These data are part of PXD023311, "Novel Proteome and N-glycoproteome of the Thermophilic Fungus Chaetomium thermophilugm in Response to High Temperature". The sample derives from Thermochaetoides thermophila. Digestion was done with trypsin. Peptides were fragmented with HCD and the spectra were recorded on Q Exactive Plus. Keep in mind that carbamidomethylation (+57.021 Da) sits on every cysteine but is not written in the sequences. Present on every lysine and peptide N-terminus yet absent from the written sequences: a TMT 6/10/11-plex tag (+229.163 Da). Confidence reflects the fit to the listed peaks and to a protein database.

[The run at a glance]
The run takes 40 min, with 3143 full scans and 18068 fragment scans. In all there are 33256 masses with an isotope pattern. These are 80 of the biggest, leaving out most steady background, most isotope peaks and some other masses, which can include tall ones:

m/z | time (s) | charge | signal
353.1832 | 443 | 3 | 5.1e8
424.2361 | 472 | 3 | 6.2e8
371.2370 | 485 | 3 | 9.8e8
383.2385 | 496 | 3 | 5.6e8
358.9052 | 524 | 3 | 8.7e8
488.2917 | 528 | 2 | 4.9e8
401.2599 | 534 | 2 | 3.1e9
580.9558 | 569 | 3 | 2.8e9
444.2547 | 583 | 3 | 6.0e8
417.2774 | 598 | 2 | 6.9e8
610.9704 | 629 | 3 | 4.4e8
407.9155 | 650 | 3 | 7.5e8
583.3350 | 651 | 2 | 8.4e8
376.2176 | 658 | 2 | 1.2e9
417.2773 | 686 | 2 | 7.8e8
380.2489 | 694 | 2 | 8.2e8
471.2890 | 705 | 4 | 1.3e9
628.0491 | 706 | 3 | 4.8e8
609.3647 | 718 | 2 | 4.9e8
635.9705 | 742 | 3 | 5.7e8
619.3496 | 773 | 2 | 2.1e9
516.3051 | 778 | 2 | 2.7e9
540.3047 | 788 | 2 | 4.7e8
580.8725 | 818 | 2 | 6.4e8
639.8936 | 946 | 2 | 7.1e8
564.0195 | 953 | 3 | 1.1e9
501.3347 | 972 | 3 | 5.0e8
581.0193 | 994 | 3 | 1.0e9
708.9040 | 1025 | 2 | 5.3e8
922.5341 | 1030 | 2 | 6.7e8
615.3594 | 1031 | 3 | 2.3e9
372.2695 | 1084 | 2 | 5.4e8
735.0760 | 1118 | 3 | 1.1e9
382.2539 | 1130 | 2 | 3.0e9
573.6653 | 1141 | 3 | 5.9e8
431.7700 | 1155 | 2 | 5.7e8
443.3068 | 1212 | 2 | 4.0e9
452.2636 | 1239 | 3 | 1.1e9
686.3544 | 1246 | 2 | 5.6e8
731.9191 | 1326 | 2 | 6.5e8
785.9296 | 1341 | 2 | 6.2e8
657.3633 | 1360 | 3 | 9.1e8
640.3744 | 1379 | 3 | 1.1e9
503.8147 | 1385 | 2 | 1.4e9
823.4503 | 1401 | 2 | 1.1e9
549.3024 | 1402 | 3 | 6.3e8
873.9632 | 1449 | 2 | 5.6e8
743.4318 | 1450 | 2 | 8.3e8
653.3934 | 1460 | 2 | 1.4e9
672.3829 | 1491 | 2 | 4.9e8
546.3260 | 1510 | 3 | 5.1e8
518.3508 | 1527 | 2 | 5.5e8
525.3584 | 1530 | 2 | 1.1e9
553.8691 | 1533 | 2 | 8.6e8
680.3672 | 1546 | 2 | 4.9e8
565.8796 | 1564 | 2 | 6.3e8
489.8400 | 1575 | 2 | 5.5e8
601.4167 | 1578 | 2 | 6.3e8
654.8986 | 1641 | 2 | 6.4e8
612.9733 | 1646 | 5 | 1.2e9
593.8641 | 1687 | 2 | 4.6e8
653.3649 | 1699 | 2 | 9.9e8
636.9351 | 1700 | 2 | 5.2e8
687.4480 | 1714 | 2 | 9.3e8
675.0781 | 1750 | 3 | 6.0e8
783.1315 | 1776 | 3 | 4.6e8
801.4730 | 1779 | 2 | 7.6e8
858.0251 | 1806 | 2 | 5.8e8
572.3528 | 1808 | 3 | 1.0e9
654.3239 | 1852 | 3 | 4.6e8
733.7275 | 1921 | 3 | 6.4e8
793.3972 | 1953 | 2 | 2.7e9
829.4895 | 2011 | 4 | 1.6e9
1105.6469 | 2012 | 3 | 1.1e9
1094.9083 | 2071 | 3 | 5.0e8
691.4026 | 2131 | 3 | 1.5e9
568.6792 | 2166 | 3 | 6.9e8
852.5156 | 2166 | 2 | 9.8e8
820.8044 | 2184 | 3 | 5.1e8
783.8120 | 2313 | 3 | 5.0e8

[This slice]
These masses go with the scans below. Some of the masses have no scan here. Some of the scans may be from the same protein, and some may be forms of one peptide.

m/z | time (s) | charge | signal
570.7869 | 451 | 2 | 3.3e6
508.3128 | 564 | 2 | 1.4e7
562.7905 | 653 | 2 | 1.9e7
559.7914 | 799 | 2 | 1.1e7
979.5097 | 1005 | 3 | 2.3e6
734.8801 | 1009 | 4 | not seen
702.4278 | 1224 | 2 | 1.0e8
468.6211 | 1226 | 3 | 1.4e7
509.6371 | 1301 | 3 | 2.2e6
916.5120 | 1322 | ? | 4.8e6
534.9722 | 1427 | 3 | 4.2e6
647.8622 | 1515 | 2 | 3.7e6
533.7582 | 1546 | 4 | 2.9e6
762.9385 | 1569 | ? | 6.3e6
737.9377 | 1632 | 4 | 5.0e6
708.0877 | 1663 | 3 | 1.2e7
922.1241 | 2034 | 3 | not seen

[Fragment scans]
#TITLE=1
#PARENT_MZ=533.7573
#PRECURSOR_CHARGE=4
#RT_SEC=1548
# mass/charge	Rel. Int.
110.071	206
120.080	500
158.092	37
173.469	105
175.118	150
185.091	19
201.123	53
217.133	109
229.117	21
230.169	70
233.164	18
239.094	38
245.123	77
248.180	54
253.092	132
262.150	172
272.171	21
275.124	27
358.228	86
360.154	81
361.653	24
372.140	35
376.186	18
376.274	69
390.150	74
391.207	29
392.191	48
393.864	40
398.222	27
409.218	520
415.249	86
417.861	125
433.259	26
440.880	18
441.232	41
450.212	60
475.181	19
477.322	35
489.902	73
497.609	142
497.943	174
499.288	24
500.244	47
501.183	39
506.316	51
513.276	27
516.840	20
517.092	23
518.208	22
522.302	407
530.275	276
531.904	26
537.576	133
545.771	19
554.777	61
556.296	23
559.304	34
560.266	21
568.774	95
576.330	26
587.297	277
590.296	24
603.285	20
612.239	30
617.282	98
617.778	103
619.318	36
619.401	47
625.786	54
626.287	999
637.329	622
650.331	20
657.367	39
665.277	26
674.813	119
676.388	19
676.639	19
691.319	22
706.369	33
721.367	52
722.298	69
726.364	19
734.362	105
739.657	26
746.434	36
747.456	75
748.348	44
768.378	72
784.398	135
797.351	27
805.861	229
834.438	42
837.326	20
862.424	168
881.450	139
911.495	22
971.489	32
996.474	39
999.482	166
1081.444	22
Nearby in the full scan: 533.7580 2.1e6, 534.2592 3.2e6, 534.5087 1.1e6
Fragment annotation: [(626.287, "b9++"), (637.329, "y5"), (409.218, "y3"), (120.080, "imm. F"), (522.302, "y4"), (587.297, "b4"), (530.275, "b3"), (805.861, "b12++"), (110.071, "imm. H"), (262.150, "y2"), (862.424, "b6"), (999.482, "b7"), (175.118, "y1"), (881.450, "y7"), (784.398, "y6"), (537.576, "b12+++"), (253.092, "int. HD"), (417.861, "b9+++"), (674.813, "b10++"), (734.362, "b5"), (617.778, "b9-NH3++"), (617.282, "b9-H2O++"), (568.774, "b8++"), (415.249, "b2"), (358.228, "b1"), (360.154, "int. DPF"), (245.123, "y2-NH3"), (390.150, "int. HHD"), (230.169, "tag ion"), (450.212, "b10+++"), (201.123, "int. DL-CO"), (392.191, "y3-NH3"), (500.244, "b7++"), (748.348, "b11++"), (441.232, "y7++"), (996.474, "y8"), (158.092, "y1-NH3"), (619.318, "y5-H2O"), (559.304, "a4"), (706.369, "a5"), (971.489, "a7"), (391.207, "y3-H2O"), (275.124, "int. HH"), (398.222, "b2-NH3"), (797.351, "b12-NH3++"), (518.208, "int. QHHD"), (691.319, "y11-NH3++"), (229.117, "int. DL"), (560.266, "b8-NH3++"), (475.181, "int. DPFD"), (376.186, "int. FDL")]
Sequence: QGN(deam)GFQHHDPFDLFSR (prob. 0.99)

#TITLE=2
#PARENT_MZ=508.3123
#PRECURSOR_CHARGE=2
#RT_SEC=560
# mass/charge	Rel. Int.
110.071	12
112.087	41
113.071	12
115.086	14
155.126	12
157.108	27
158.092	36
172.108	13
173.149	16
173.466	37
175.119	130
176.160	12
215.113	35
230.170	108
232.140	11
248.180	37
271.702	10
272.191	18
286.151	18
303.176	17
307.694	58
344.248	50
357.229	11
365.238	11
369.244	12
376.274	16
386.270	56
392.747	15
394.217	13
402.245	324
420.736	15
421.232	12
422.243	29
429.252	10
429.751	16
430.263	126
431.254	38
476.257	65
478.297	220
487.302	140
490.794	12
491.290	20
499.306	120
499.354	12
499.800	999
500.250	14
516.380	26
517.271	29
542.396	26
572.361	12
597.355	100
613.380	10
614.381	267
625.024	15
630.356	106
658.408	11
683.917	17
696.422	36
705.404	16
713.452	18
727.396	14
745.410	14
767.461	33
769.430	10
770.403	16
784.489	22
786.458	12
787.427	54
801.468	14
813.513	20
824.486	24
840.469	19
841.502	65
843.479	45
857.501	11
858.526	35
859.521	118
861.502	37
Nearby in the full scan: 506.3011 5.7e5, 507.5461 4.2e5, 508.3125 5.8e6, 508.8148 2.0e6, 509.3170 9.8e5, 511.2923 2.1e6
Fragment annotation: [(499.800, "parent-NH3++"), (402.245, "y4"), (614.381, "b3"), (175.119, "y1"), (499.306, "parent-H2O++"), (230.170, "tag ion"), (630.356, "y6"), (597.355, "b3-NH3"), (841.502, "b6"), (386.270, "b1"), (112.087, "imm. R-NH3"), (696.422, "b4-NH3"), (158.092, "y1-NH3"), (215.113, "y2-NH3"), (767.461, "b5-NH3"), (517.271, "y5"), (157.108, "y1-H2O"), (824.486, "b6-NH3"), (784.489, "b5"), (813.513, "a6"), (713.452, "b4"), (286.151, "y3-NH3"), (303.176, "y3"), (392.747, "b5++"), (500.250, "y5-NH3"), (499.354, "b2"), (357.229, "b4++"), (232.140, "y2")]
Sequence: RLDVAGR (prob. 0.99)

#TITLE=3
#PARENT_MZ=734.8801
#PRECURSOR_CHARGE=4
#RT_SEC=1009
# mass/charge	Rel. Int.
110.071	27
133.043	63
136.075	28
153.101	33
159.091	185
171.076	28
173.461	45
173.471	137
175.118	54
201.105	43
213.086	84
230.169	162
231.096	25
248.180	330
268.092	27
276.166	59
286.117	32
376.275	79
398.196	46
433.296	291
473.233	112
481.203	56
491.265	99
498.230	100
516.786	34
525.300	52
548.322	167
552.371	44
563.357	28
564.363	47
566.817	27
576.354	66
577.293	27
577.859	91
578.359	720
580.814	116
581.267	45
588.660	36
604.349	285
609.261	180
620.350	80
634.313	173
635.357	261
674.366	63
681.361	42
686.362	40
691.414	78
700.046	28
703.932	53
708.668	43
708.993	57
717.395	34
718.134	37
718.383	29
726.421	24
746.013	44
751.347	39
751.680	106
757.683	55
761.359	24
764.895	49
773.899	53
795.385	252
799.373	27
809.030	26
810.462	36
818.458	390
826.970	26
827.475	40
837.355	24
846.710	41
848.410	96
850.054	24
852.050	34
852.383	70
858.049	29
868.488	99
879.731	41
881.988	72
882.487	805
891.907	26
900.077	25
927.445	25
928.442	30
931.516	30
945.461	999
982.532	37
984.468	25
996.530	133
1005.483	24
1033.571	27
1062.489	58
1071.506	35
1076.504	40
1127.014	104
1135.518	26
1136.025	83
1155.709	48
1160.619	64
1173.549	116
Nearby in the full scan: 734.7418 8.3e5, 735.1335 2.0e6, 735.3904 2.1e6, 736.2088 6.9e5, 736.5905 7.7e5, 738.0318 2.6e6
Fragment annotation: [(945.461, "y9"), (882.487, "b14++"), (578.359, "b7++"), (818.458, "b13++"), (604.349, "b4"), (634.313, "y6"), (230.169, "tag ion"), (996.530, "b16++"), (1173.549, "y11"), (473.233, "y9++"), (491.265, "b3"), (848.410, "y8"), (213.086, "int. PD"), (576.354, "a4"), (276.166, "y2"), (481.203, "int. PPGGGD"), (175.118, "y1"), (1155.709, "b7"), (552.371, "int. PPK"), (1076.504, "y10"), (928.442, "y9-NH3"), (577.293, "y5"), (927.445, "y9-H2O"), (231.096, "int. TE")]
Sequence: SSSLPPKPPGGGDQPMPDVGATETR (prob. 0.99)

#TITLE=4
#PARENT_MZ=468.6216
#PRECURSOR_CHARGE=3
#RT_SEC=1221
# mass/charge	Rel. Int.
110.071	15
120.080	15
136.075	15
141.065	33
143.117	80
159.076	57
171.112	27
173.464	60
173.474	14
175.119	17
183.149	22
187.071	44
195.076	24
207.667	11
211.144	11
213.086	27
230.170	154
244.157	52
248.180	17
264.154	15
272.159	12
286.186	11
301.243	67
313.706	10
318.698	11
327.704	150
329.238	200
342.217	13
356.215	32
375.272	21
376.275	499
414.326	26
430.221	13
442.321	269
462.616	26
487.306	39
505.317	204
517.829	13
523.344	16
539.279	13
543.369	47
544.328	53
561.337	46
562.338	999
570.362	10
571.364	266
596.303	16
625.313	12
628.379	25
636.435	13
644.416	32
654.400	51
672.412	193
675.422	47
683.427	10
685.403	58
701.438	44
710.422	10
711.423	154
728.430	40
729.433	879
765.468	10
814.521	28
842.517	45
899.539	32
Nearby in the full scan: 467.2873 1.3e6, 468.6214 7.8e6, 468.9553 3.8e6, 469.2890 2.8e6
Fragment annotation: [(562.338, "y3"), (729.433, "b5"), (376.275, "y1"), (442.321, "b2"), (571.364, "b3"), (505.317, "y2"), (329.238, "b1"), (672.412, "b4"), (711.423, "b5-H2O"), (230.170, "tag ion"), (143.117, "int. GL-CO"), (301.243, "a1"), (159.076, "int. TG"), (544.328, "y3-H2O"), (244.157, "y2-H2O++"), (654.400, "b4-H2O"), (675.422, "y4"), (543.369, "a3"), (842.517, "b6"), (187.071, "int. GE"), (701.438, "a5"), (487.306, "y2-H2O"), (141.065, "int. TG-H2O"), (899.539, "b7"), (644.416, "a4"), (814.521, "a6"), (171.112, "int. GL"), (414.326, "a2"), (462.616, "parent-H2O+++"), (272.159, "int. TGL")]
Sequence: VIETGLGEK (prob. 0.99)

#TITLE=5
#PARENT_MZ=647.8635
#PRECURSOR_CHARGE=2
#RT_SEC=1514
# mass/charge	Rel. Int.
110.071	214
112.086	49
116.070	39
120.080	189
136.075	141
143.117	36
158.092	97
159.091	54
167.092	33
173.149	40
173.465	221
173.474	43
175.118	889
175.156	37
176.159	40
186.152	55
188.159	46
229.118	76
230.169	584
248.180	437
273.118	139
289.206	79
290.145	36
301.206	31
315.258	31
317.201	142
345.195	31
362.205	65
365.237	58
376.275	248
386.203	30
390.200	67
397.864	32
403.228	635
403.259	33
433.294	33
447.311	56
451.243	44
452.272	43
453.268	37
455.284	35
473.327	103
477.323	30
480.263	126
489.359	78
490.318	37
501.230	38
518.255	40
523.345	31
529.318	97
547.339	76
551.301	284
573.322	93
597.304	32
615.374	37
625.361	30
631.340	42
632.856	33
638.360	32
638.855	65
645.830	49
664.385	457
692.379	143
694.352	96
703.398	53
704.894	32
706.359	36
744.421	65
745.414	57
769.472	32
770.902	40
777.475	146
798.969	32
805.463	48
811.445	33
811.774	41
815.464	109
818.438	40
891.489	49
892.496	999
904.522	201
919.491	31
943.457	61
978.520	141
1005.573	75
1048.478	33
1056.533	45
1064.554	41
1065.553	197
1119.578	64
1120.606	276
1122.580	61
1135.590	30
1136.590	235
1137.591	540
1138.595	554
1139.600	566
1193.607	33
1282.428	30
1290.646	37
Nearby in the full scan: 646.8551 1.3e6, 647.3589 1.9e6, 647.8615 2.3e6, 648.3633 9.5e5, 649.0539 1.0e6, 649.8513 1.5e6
Fragment annotation: [(892.496, "b6"), (175.118, "y1"), (403.228, "y3"), (230.169, "tag ion"), (664.385, "b4"), (551.301, "b3"), (1120.606, "b8"), (777.475, "b5"), (317.201, "b1"), (136.075, "imm. Y"), (978.520, "y8"), (273.118, "y2-NH3"), (480.263, "b2"), (815.464, "y7"), (158.092, "y1-NH3"), (289.206, "a1"), (229.118, "int. LD"), (1005.573, "b7"), (638.855, "parent-H2O++"), (744.421, "y6"), (112.086, "imm. R-NH3"), (452.272, "a2"), (631.340, "y5"), (518.255, "y4"), (501.230, "y4-NH3"), (290.145, "y2"), (455.284, "int. LLDI"), (386.203, "y3-NH3")]
Sequence: SYALLDIDR (prob. 0.99)

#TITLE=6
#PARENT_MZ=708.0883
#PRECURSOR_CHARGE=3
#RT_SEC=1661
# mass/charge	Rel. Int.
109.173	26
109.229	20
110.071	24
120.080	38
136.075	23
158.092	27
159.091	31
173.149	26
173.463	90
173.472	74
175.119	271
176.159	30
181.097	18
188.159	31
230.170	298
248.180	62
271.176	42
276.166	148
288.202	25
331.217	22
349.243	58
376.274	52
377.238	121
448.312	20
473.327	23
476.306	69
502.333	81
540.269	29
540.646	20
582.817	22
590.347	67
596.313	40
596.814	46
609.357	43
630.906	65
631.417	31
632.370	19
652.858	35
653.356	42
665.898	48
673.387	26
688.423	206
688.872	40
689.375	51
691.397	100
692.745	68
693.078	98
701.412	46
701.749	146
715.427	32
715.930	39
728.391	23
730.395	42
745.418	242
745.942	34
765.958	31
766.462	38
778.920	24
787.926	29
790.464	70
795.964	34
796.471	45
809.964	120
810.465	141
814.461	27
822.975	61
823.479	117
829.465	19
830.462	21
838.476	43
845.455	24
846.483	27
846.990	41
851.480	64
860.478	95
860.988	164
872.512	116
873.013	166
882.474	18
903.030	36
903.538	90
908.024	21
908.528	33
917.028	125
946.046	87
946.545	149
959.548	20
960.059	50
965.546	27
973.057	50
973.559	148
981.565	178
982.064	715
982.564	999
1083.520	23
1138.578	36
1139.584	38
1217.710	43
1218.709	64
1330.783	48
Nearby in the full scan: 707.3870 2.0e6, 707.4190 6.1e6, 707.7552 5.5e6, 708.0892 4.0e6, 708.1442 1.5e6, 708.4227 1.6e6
Fragment annotation: [(230.170, "tag ion"), (175.119, "y1"), (745.418, "y6"), (688.423, "b8++"), (873.013, "y13++ iso1"), (973.559, "b13++"), (701.749, "parent-NH3+++"), (810.465, "b10++ iso1"), (917.028, "b12++"), (377.238, "b1"), (809.964, "b10++"), (823.479, "y12++ iso1"), (872.512, "y13++"), (691.397, "b4"), (860.478, "b11++"), (903.538, "b6"), (502.333, "y4"), (790.464, "b5"), (476.306, "b2"), (590.347, "b3"), (630.906, "b7++"), (1218.709, "y8 iso1"), (851.480, "b11-H2O++"), (822.975, "y12++"), (349.243, "a1"), (665.898, "y9++"), (1330.783, "y9"), (701.412, "parent-H2O+++"), (1217.710, "y8"), (609.357, "y8++"), (271.176, "y2-NH3"), (715.930, "y10++ iso1"), (766.462, "y11++ iso1"), (120.080, "imm. F"), (908.528, "b12-H2O++ iso1"), (715.427, "y10++"), (765.958, "y11++"), (158.092, "y1-NH3"), (814.461, "y12-NH3++"), (673.387, "b4-H2O"), (288.202, "y2"), (728.391, "y6-NH3"), (908.024, "b12-H2O++"), (448.312, "a2")]
Sequence: FVNTVLKDNETLLR isolated at M+2 (prob. 0.99)

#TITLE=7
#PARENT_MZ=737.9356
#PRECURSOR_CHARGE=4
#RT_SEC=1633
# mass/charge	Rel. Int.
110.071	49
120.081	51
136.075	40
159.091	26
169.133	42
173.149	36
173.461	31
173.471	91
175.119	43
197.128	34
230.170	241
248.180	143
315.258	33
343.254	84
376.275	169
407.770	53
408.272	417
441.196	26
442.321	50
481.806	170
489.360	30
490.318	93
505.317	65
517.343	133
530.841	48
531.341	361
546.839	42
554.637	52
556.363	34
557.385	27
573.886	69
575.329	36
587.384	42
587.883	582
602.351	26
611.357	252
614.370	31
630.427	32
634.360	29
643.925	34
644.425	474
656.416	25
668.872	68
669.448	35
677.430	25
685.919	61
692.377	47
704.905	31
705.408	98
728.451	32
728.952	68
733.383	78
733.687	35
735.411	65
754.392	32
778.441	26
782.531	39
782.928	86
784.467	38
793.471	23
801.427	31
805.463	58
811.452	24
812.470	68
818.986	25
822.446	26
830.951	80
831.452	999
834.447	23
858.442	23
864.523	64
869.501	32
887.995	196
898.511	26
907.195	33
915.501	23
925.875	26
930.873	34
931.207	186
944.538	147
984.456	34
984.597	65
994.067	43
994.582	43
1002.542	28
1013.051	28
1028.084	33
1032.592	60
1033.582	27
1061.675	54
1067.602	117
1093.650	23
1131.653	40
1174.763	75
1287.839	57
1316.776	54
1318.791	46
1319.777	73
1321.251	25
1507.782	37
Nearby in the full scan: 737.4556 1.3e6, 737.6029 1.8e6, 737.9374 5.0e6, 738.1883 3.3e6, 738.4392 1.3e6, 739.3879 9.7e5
Fragment annotation: [(831.452, "y10++"), (587.883, "b6++"), (644.425, "b7++"), (408.272, "b3++"), (531.341, "b5++"), (611.357, "y6++"), (230.170, "tag ion"), (887.995, "y11++"), (481.806, "b4++"), (376.275, "y1"), (944.538, "y12++"), (1067.602, "y14++"), (782.928, "y9++"), (343.254, "b1"), (1174.763, "b6"), (668.872, "y7++"), (505.317, "y2"), (735.411, "y4"), (864.523, "b11++"), (1287.839, "b7"), (1061.675, "b5"), (554.637, "y10+++"), (120.081, "imm. F"), (994.067, "y13++"), (546.839, "y5++"), (169.133, "int. PV-CO"), (733.687, "parent-NH3++++"), (197.128, "int. PV"), (315.258, "a1"), (869.501, "y16+++"), (634.360, "y3"), (441.196, "int. PVED"), (822.446, "y10-H2O++"), (602.351, "y6-H2O++")]
Sequence: IKDFVILPVEDEKTEEK (prob. 0.99)

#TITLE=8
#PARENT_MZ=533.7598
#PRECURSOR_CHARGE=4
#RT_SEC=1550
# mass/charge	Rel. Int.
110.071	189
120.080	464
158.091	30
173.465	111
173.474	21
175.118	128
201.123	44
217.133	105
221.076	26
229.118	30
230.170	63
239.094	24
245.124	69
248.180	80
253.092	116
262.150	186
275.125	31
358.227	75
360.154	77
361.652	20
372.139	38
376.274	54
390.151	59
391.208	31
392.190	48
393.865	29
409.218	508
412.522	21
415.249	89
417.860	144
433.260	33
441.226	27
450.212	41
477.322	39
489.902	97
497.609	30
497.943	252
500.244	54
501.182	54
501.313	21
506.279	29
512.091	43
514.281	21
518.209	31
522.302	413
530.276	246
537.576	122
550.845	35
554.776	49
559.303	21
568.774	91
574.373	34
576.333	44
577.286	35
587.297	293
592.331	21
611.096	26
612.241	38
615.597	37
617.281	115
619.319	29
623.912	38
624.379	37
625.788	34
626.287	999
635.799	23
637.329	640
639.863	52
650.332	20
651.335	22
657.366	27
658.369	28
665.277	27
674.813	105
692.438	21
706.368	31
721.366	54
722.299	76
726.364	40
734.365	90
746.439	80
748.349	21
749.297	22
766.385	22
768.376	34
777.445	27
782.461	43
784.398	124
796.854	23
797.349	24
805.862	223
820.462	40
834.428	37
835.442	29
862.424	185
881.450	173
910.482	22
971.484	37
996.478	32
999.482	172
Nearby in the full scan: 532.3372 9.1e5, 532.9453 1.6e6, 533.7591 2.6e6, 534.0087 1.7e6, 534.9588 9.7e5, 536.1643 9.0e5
The same precursor as scan 1 and at about the same time. Shared peaks include that scan's y2, y3, y4, y5, y6, y7, y7++ and y8.
Fragment annotation: [(626.287, "b9++"), (637.329, "y5"), (409.218, "y3"), (120.080, "imm. F"), (522.302, "y4"), (587.297, "b4"), (530.276, "b3"), (805.862, "b12++"), (110.071, "imm. H"), (262.150, "y2"), (862.424, "b6"), (881.450, "y7"), (999.482, "b7"), (417.860, "b9+++"), (175.118, "y1"), (784.398, "y6"), (537.576, "b12+++"), (253.092, "int. HD"), (617.281, "b9-H2O++"), (674.813, "b10++"), (568.774, "b8++"), (734.365, "b5"), (415.249, "b2"), (360.154, "int. DPF"), (358.227, "b1"), (245.124, "y2-NH3"), (230.170, "tag ion"), (390.151, "int. HHD"), (500.244, "b7++"), (392.190, "y3-NH3"), (201.123, "int. DL-CO"), (450.212, "b10+++"), (971.484, "a7"), (834.428, "a6"), (996.478, "y8"), (391.208, "y3-H2O"), (706.368, "a5"), (275.125, "int. HH"), (518.209, "int. QHHD"), (229.118, "int. DL"), (158.091, "y1-NH3"), (619.319, "y5-H2O"), (441.226, "y7++"), (797.349, "b12-NH3++"), (635.799, "y10++"), (796.854, "b12-H2O++"), (766.385, "y6-H2O"), (559.303, "a4"), (748.349, "b11++")]
Sequence: QGN(deam)GFQHHDPFDLFSR (prob. 0.99)

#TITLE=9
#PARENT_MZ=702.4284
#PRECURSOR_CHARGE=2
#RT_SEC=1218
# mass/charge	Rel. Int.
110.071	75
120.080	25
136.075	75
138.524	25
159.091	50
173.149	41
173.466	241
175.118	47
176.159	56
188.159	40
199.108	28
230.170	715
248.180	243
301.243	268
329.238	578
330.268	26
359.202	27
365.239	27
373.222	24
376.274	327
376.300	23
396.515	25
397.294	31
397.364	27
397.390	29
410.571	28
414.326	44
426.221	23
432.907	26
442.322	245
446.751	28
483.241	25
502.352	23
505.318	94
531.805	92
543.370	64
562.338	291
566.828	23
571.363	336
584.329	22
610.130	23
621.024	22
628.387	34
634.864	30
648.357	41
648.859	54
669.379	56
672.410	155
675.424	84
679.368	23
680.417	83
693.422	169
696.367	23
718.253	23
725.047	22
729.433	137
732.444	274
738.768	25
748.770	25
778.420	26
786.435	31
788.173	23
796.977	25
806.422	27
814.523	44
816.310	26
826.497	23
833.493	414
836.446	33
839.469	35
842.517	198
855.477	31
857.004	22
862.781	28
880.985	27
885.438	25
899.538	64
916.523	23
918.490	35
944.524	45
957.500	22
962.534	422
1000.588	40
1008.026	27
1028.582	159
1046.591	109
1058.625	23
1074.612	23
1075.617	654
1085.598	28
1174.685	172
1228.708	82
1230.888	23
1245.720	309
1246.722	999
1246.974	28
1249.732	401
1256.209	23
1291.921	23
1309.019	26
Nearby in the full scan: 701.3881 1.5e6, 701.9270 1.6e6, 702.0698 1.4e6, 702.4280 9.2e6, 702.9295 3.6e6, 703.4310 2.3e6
The same neutral mass as scan 4, at another charge and at about the same time. The peaks in common include that scan's b4, b5, b6, b7, y1, y2, y3 and y4.
Fragment annotation: [(230.170, "tag ion"), (1075.617, "y8"), (329.238, "b1"), (962.534, "y7"), (833.493, "y6"), (571.363, "b3"), (376.274, "y1"), (562.338, "y3"), (732.444, "y5"), (301.243, "a1"), (442.322, "b2"), (842.517, "b6"), (693.422, "parent-H2O++"), (1028.582, "b8"), (672.410, "b4"), (729.433, "b5"), (505.318, "y2"), (675.424, "y4"), (543.370, "a3"), (899.538, "b7"), (944.524, "y7-H2O"), (814.523, "a6"), (414.326, "a2"), (1000.588, "a8")]
Sequence: VIETGLGEK (prob. 0.99)

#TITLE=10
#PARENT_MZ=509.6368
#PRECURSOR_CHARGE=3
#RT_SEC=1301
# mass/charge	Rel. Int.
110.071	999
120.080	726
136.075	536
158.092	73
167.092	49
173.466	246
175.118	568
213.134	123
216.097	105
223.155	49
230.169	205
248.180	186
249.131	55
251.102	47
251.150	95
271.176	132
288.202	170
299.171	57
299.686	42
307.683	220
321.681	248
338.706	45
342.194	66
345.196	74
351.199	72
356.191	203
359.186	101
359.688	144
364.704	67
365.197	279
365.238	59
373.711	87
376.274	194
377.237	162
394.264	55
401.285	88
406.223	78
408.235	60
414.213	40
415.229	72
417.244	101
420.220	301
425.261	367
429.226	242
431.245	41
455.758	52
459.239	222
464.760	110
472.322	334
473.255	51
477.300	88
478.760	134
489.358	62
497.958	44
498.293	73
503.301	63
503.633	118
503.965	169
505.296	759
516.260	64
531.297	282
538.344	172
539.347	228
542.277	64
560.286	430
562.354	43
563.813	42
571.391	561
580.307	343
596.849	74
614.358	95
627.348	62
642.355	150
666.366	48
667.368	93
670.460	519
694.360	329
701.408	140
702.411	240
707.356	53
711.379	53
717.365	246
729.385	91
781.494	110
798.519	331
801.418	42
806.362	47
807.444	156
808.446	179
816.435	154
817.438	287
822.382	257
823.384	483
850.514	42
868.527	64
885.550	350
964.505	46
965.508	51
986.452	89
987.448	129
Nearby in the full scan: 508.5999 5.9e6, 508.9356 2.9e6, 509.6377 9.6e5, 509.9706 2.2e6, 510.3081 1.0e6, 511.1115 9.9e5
Fragment annotation: [(110.071, "imm. H"), (505.296, "b2"), (120.080, "imm. F"), (175.118, "y1"), (571.391, "y5"), (670.460, "y6"), (885.550, "y8"), (472.322, "y4"), (798.519, "y7"), (420.220, "b5-H2O++"), (365.197, "b4++"), (321.681, "b3++"), (429.226, "b5++"), (230.169, "tag ion"), (356.191, "b4-H2O++"), (288.202, "y2"), (503.965, "parent-NH3+++"), (377.237, "b1"), (642.355, "b3"), (478.760, "b6++"), (271.176, "y2-NH3"), (503.633, "parent-H2O+++"), (781.494, "y7-NH3"), (216.097, "int. SQ"), (614.358, "a3"), (729.385, "b4"), (477.300, "a2"), (401.285, "y3"), (158.092, "y1-NH3"), (868.527, "y8-NH3"), (711.379, "b4-H2O"), (563.813, "b8++")]
Sequence: FQHSQVVALLR (prob. 0.99)

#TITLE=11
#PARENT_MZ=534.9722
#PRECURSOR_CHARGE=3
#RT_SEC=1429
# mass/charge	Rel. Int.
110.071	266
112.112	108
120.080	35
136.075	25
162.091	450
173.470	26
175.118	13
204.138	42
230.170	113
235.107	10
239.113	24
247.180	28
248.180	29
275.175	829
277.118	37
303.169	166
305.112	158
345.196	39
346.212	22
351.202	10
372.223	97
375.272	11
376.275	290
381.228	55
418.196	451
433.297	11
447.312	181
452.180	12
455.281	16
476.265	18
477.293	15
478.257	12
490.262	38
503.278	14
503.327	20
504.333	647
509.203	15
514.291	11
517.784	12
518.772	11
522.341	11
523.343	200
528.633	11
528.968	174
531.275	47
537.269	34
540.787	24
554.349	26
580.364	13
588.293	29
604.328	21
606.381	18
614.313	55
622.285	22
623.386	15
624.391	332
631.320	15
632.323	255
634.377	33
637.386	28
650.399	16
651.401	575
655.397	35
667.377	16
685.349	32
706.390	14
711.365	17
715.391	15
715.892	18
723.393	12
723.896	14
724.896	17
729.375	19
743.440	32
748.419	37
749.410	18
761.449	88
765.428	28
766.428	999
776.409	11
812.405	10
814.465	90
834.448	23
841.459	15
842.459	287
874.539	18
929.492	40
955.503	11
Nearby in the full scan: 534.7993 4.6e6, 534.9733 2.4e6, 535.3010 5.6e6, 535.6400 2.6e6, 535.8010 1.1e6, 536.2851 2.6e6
Fragment annotation: [(624.391, "y3"), (376.275, "y1"), (842.459, "b5"), (110.071, "imm. H"), (632.323, "b3"), (523.343, "y2"), (528.968, "parent-H2O+++"), (230.170, "tag ion"), (372.223, "y4-H2O++"), (814.465, "a5"), (761.449, "y4"), (381.228, "y4++"), (531.275, "b2"), (345.196, "b1"), (490.262, "b6++"), (120.080, "imm. F"), (743.440, "y4-H2O"), (540.787, "b7++"), (604.328, "a3"), (729.375, "b4"), (874.539, "y5"), (606.381, "y3-H2O"), (711.365, "b4-H2O"), (477.293, "y6-H2O++"), (503.278, "a2")]
Sequence: DWTPLHTFK (prob. 0.99)

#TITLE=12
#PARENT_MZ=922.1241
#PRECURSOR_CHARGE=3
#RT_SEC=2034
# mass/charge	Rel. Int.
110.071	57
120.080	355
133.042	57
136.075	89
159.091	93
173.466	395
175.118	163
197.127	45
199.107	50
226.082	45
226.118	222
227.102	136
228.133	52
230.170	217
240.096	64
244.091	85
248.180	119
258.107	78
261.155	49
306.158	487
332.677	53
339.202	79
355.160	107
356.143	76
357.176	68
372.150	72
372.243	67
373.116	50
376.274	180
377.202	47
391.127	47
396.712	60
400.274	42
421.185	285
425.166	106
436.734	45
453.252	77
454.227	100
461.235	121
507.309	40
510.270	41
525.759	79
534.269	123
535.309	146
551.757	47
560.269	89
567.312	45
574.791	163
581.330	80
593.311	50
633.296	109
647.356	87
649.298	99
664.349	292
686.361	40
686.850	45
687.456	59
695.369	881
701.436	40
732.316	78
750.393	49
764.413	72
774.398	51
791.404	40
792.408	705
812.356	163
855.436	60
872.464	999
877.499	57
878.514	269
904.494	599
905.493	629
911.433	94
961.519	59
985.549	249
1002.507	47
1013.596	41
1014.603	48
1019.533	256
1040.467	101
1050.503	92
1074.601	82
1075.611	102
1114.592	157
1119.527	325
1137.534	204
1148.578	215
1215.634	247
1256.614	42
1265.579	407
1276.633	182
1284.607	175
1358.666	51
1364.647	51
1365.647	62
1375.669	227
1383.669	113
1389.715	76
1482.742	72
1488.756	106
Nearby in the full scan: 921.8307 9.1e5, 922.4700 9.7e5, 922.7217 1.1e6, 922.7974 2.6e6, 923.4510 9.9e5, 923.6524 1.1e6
Fragment annotation: [(872.464, "y7"), (792.408, "b5"), (905.493, "b6"), (306.158, "y2"), (664.349, "b4"), (421.185, "y3"), (1019.533, "b7"), (985.549, "y8"), (1215.634, "y10"), (1375.669, "y11"), (226.118, "int. PQ"), (230.170, "tag ion"), (1148.578, "b8"), (1276.633, "b9"), (175.118, "y1"), (1114.592, "y9"), (535.309, "b3"), (534.269, "y4"), (1488.756, "y12"), (136.075, "imm. Y"), (647.356, "y5"), (244.091, "int. NE"), (339.202, "int. LPQ"), (258.107, "int. EQ"), (1389.715, "b10"), (372.150, "int. NEQ"), (764.413, "a5"), (357.176, "int. LNE"), (372.243, "b2"), (240.096, "int. EQ-H2O"), (855.436, "y7-NH3"), (877.499, "a6"), (133.042, "imm. C(cam)"), (228.133, "int. LN"), (774.398, "b5-H2O"), (373.116, "int. CTE-H2O"), (1002.507, "b7-NH3"), (391.127, "int. CTE"), (226.082, "int. NE-H2O"), (436.734, "y7++"), (567.312, "int. PQLID"), (507.309, "a3")]
Sequence: AAYEQLNEQLCTELPQLIDMR (prob. 0.90)

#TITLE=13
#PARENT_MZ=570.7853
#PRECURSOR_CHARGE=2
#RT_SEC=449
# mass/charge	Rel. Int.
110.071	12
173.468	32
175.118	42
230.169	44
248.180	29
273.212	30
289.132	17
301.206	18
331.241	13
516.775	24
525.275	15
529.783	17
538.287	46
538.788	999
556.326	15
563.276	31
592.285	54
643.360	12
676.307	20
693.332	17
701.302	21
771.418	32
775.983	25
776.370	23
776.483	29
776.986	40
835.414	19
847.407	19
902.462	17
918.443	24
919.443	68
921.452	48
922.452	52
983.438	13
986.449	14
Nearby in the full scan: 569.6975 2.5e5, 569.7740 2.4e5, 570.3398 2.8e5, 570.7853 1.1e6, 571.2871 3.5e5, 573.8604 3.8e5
Fragment annotation: [(538.788, "parent-CH4SO++"), (592.285, "y5"), (230.169, "tag ion"), (175.118, "y1"), (771.418, "b6-CH4SO"), (273.212, "a1"), (776.370, "y7-CH4SO"), (676.307, "y6-NH3"), (835.414, "b6"), (301.206, "b1"), (902.462, "b7-CH4SO"), (289.132, "y2-NH3"), (693.332, "y6"), (556.326, "b4-CH4SO"), (643.360, "b5-CH4SO")]
Sequence: AM(ox)TASQMR (prob. 0.90)

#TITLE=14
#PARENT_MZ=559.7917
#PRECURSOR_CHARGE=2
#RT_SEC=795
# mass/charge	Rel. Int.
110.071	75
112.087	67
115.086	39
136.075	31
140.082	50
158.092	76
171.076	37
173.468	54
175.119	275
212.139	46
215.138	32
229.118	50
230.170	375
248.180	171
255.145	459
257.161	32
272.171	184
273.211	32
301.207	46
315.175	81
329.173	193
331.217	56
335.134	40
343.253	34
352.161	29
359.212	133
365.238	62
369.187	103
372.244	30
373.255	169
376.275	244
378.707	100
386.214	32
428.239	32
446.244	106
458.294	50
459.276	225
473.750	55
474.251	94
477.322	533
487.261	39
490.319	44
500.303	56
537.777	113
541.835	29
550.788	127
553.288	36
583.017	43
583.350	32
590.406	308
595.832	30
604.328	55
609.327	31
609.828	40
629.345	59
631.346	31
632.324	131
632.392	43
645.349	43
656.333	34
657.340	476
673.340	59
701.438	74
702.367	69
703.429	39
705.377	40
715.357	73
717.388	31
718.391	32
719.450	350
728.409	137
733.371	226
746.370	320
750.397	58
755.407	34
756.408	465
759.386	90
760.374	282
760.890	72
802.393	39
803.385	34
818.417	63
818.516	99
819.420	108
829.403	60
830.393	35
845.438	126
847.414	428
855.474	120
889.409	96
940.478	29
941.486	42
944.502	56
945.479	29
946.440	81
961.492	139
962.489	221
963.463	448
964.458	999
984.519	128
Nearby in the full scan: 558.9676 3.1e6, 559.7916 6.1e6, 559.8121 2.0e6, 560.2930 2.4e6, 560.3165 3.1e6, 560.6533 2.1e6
Fragment annotation: [(255.145, "y2-NH3"), (847.414, "b5"), (230.170, "tag ion"), (760.374, "y6"), (175.119, "y1"), (733.371, "b4"), (272.171, "y2"), (359.212, "b1"), (632.324, "b3"), (550.788, "parent-H2O++"), (819.420, "a5"), (446.244, "b2"), (369.187, "y3-NH3"), (158.092, "y1-NH3"), (715.357, "b4-H2O"), (112.087, "imm. R-NH3"), (829.403, "b5-H2O"), (673.340, "y5"), (331.217, "a1"), (604.328, "a3"), (705.377, "a4"), (487.261, "y4"), (830.393, "b5-NH3"), (386.214, "y3")]
Sequence: ESWTNPR (prob. 0.99)

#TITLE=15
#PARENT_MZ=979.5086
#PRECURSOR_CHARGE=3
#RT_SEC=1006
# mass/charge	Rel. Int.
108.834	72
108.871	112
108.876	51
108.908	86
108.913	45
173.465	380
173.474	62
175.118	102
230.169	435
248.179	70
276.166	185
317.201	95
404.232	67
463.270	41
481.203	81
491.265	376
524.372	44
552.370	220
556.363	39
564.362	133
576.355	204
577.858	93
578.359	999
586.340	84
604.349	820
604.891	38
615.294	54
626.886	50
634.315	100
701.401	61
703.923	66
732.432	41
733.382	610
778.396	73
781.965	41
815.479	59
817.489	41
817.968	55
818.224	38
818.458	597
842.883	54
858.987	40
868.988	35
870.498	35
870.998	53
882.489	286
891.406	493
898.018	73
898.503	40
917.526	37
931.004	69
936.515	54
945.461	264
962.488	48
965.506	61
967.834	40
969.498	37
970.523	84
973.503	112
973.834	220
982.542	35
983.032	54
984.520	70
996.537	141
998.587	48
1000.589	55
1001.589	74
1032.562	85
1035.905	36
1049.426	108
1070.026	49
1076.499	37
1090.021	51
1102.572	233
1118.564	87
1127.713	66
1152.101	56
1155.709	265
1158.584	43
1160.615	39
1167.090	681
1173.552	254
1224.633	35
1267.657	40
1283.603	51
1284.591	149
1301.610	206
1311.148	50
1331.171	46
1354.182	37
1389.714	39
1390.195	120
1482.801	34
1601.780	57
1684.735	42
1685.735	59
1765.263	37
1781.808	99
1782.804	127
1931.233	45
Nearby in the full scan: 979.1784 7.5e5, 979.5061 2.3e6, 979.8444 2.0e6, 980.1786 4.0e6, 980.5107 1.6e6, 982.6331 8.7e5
The same neutral mass as scan 3, in a different charge state and at about the same time. The peaks in common include scan 3's b14++, b16++, y1, y2, y6, y9, y10 and y11.
Fragment annotation: [(578.359, "b7++"), (604.349, "b4"), (1167.090, "y21++"), (733.382, "y7"), (818.458, "b13++"), (891.406, "y18++"), (230.169, "tag ion"), (491.265, "b3"), (882.489, "b14++"), (1155.709, "b7"), (945.461, "y9"), (1173.552, "y11"), (1102.572, "b18++"), (552.370, "int. PPK"), (973.834, "parent-NH3+++"), (1301.610, "y12"), (576.355, "a4"), (276.166, "y2"), (1284.591, "y12-NH3"), (996.537, "b16++"), (1782.804, "y18 iso1"), (973.503, "parent-H2O+++"), (175.118, "y1"), (634.315, "y6"), (1781.808, "y18"), (317.201, "b1"), (1118.564, "y20++"), (586.340, "b4-H2O"), (481.203, "int. PPGGGD"), (931.004, "b15++"), (404.232, "b2"), (703.923, "b10++"), (1127.713, "a7"), (701.401, "b5"), (1152.101, "b19++"), (842.883, "y17++"), (1283.603, "y12-H2O"), (626.886, "b8++"), (1070.026, "y19++"), (1331.171, "b23++"), (1158.584, "y21-NH3++"), (463.270, "a3"), (732.432, "b11++"), (1076.499, "y10")]
Sequence: SSSLPPKPPGGGDQPMPDVGATETR (prob. 0.99)

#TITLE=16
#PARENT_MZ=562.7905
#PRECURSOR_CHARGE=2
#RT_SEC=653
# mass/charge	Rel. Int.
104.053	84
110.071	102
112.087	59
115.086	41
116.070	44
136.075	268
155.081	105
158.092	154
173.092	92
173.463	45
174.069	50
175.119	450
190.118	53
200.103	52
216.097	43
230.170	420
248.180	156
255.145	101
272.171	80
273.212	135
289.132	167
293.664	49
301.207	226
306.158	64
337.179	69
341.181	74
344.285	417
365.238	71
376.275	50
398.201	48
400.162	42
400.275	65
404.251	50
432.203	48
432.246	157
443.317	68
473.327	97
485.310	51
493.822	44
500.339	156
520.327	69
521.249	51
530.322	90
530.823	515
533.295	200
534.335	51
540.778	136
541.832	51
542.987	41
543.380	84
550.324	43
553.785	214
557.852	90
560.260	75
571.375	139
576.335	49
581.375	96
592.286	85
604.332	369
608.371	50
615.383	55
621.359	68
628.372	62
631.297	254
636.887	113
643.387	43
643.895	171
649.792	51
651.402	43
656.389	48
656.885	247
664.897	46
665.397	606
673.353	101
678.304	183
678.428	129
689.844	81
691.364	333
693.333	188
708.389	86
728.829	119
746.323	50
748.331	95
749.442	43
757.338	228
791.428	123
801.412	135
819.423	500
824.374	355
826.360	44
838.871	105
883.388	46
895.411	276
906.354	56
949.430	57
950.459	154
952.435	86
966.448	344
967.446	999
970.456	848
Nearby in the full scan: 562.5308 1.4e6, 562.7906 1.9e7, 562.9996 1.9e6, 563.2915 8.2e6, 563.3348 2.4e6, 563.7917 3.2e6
Relative to scan 13, the neutral mass is about 15.99 Da lighter. Recurring here: that scan's b1, y1, y5 and y6. Moved by the same mass: that scan's b6 to 819.423.
Fragment annotation: [(819.423, "b6"), (175.119, "y1"), (230.170, "tag ion"), (604.332, "b4"), (824.374, "y7"), (691.364, "b5"), (301.207, "b1"), (553.785, "parent-H2O++"), (533.295, "b3"), (693.333, "y6"), (289.132, "y2-NH3"), (432.246, "b2"), (950.459, "b7"), (158.092, "y1-NH3"), (801.412, "b6-H2O"), (273.212, "a1"), (791.428, "a6"), (673.353, "b5-H2O"), (592.286, "y5"), (104.053, "imm. M"), (306.158, "y2"), (112.087, "imm. R-NH3"), (521.249, "y4"), (404.251, "a2"), (576.335, "a4")]
Sequence: AMTASQMR (prob. 0.99)

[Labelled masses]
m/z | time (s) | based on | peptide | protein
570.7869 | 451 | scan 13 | AM(ox)TASQMR | BAR domain-containing protein (G0SH76)
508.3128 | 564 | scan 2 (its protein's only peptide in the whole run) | RLDVAGR | Actin-related protein 2 (G0SAD3) (rests on one peptide)
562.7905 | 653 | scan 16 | AMTASQMR | BAR domain-containing protein (G0SH76)
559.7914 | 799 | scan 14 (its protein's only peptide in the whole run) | ESWTNPR | Isoamyl alcohol oxidase-like protein (G0SEM1) (rests on one peptide)
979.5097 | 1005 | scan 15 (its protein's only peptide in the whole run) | SSSLPPKPPGGGDQPMPDVGATETR | U2 small nuclear ribonucleoprotein B'-like protein (G0SBL9) (rests on one peptide)
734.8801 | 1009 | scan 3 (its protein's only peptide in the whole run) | SSSLPPKPPGGGDQPMPDVGATETR | U2 small nuclear ribonucleoprotein B'-like protein (G0SBL9) (rests on one peptide)
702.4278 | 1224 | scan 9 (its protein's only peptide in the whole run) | VIETGLGEK | Delta(24(24(1)))-sterol reductase (G0SGN2) (rests on one peptide)
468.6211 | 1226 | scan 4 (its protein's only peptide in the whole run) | VIETGLGEK | Delta(24(24(1)))-sterol reductase (G0SGN2) (rests on one peptide)
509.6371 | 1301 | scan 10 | FQHSQVVALLR | Tgf beta receptor associated protein 1-like protein (G0SGX6)
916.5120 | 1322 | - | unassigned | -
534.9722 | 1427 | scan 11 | DWTPLHTFK | Uncharacterized protein (G0SFN5)
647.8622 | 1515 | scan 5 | SYALLDIDR | Tgf beta receptor associated protein 1-like protein (G0SGX6)
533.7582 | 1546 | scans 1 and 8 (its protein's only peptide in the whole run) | QGN(deam)GFQHHDPFDLFSR | Uncharacterized protein (G0SEH1) (rests on one peptide)
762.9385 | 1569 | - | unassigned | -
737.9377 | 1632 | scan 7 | IKDFVILPVEDEKTEEK | Uncharacterized protein (G0SFN5)
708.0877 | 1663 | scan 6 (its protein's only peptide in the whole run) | FVNTVLKDNETLLR isolated at M+2 | Methyltransferase domain-containing protein (G0S3S1) (rests on one peptide)
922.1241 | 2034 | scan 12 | AAYEQLNEQLCTELPQLIDMR | BAR domain-containing protein (G0SH76)

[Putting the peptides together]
- Scans 5 and 10: 2 peptides of Tgf beta receptor associated protein 1-like protein (CTHT_0067920, G0SGX6, Chaetomium thermophilum). These scans cover residues 218-226 and 908-918 of its 1242 residues.
- Scans 7 and 11: 2 peptides of Uncharacterized protein (CTHT_0071490, G0SFN5, Chaetomium thermophilum). These scans cover residues 214-222 and 417-433 of its 517 residues.
- Scans 12, 13 and 16: 2 peptides of BAR domain-containing protein (CTHT_0069000, G0SH76, Chaetomium thermophilum). These scans cover residues 62-69 and 175-195 of its 261 residues.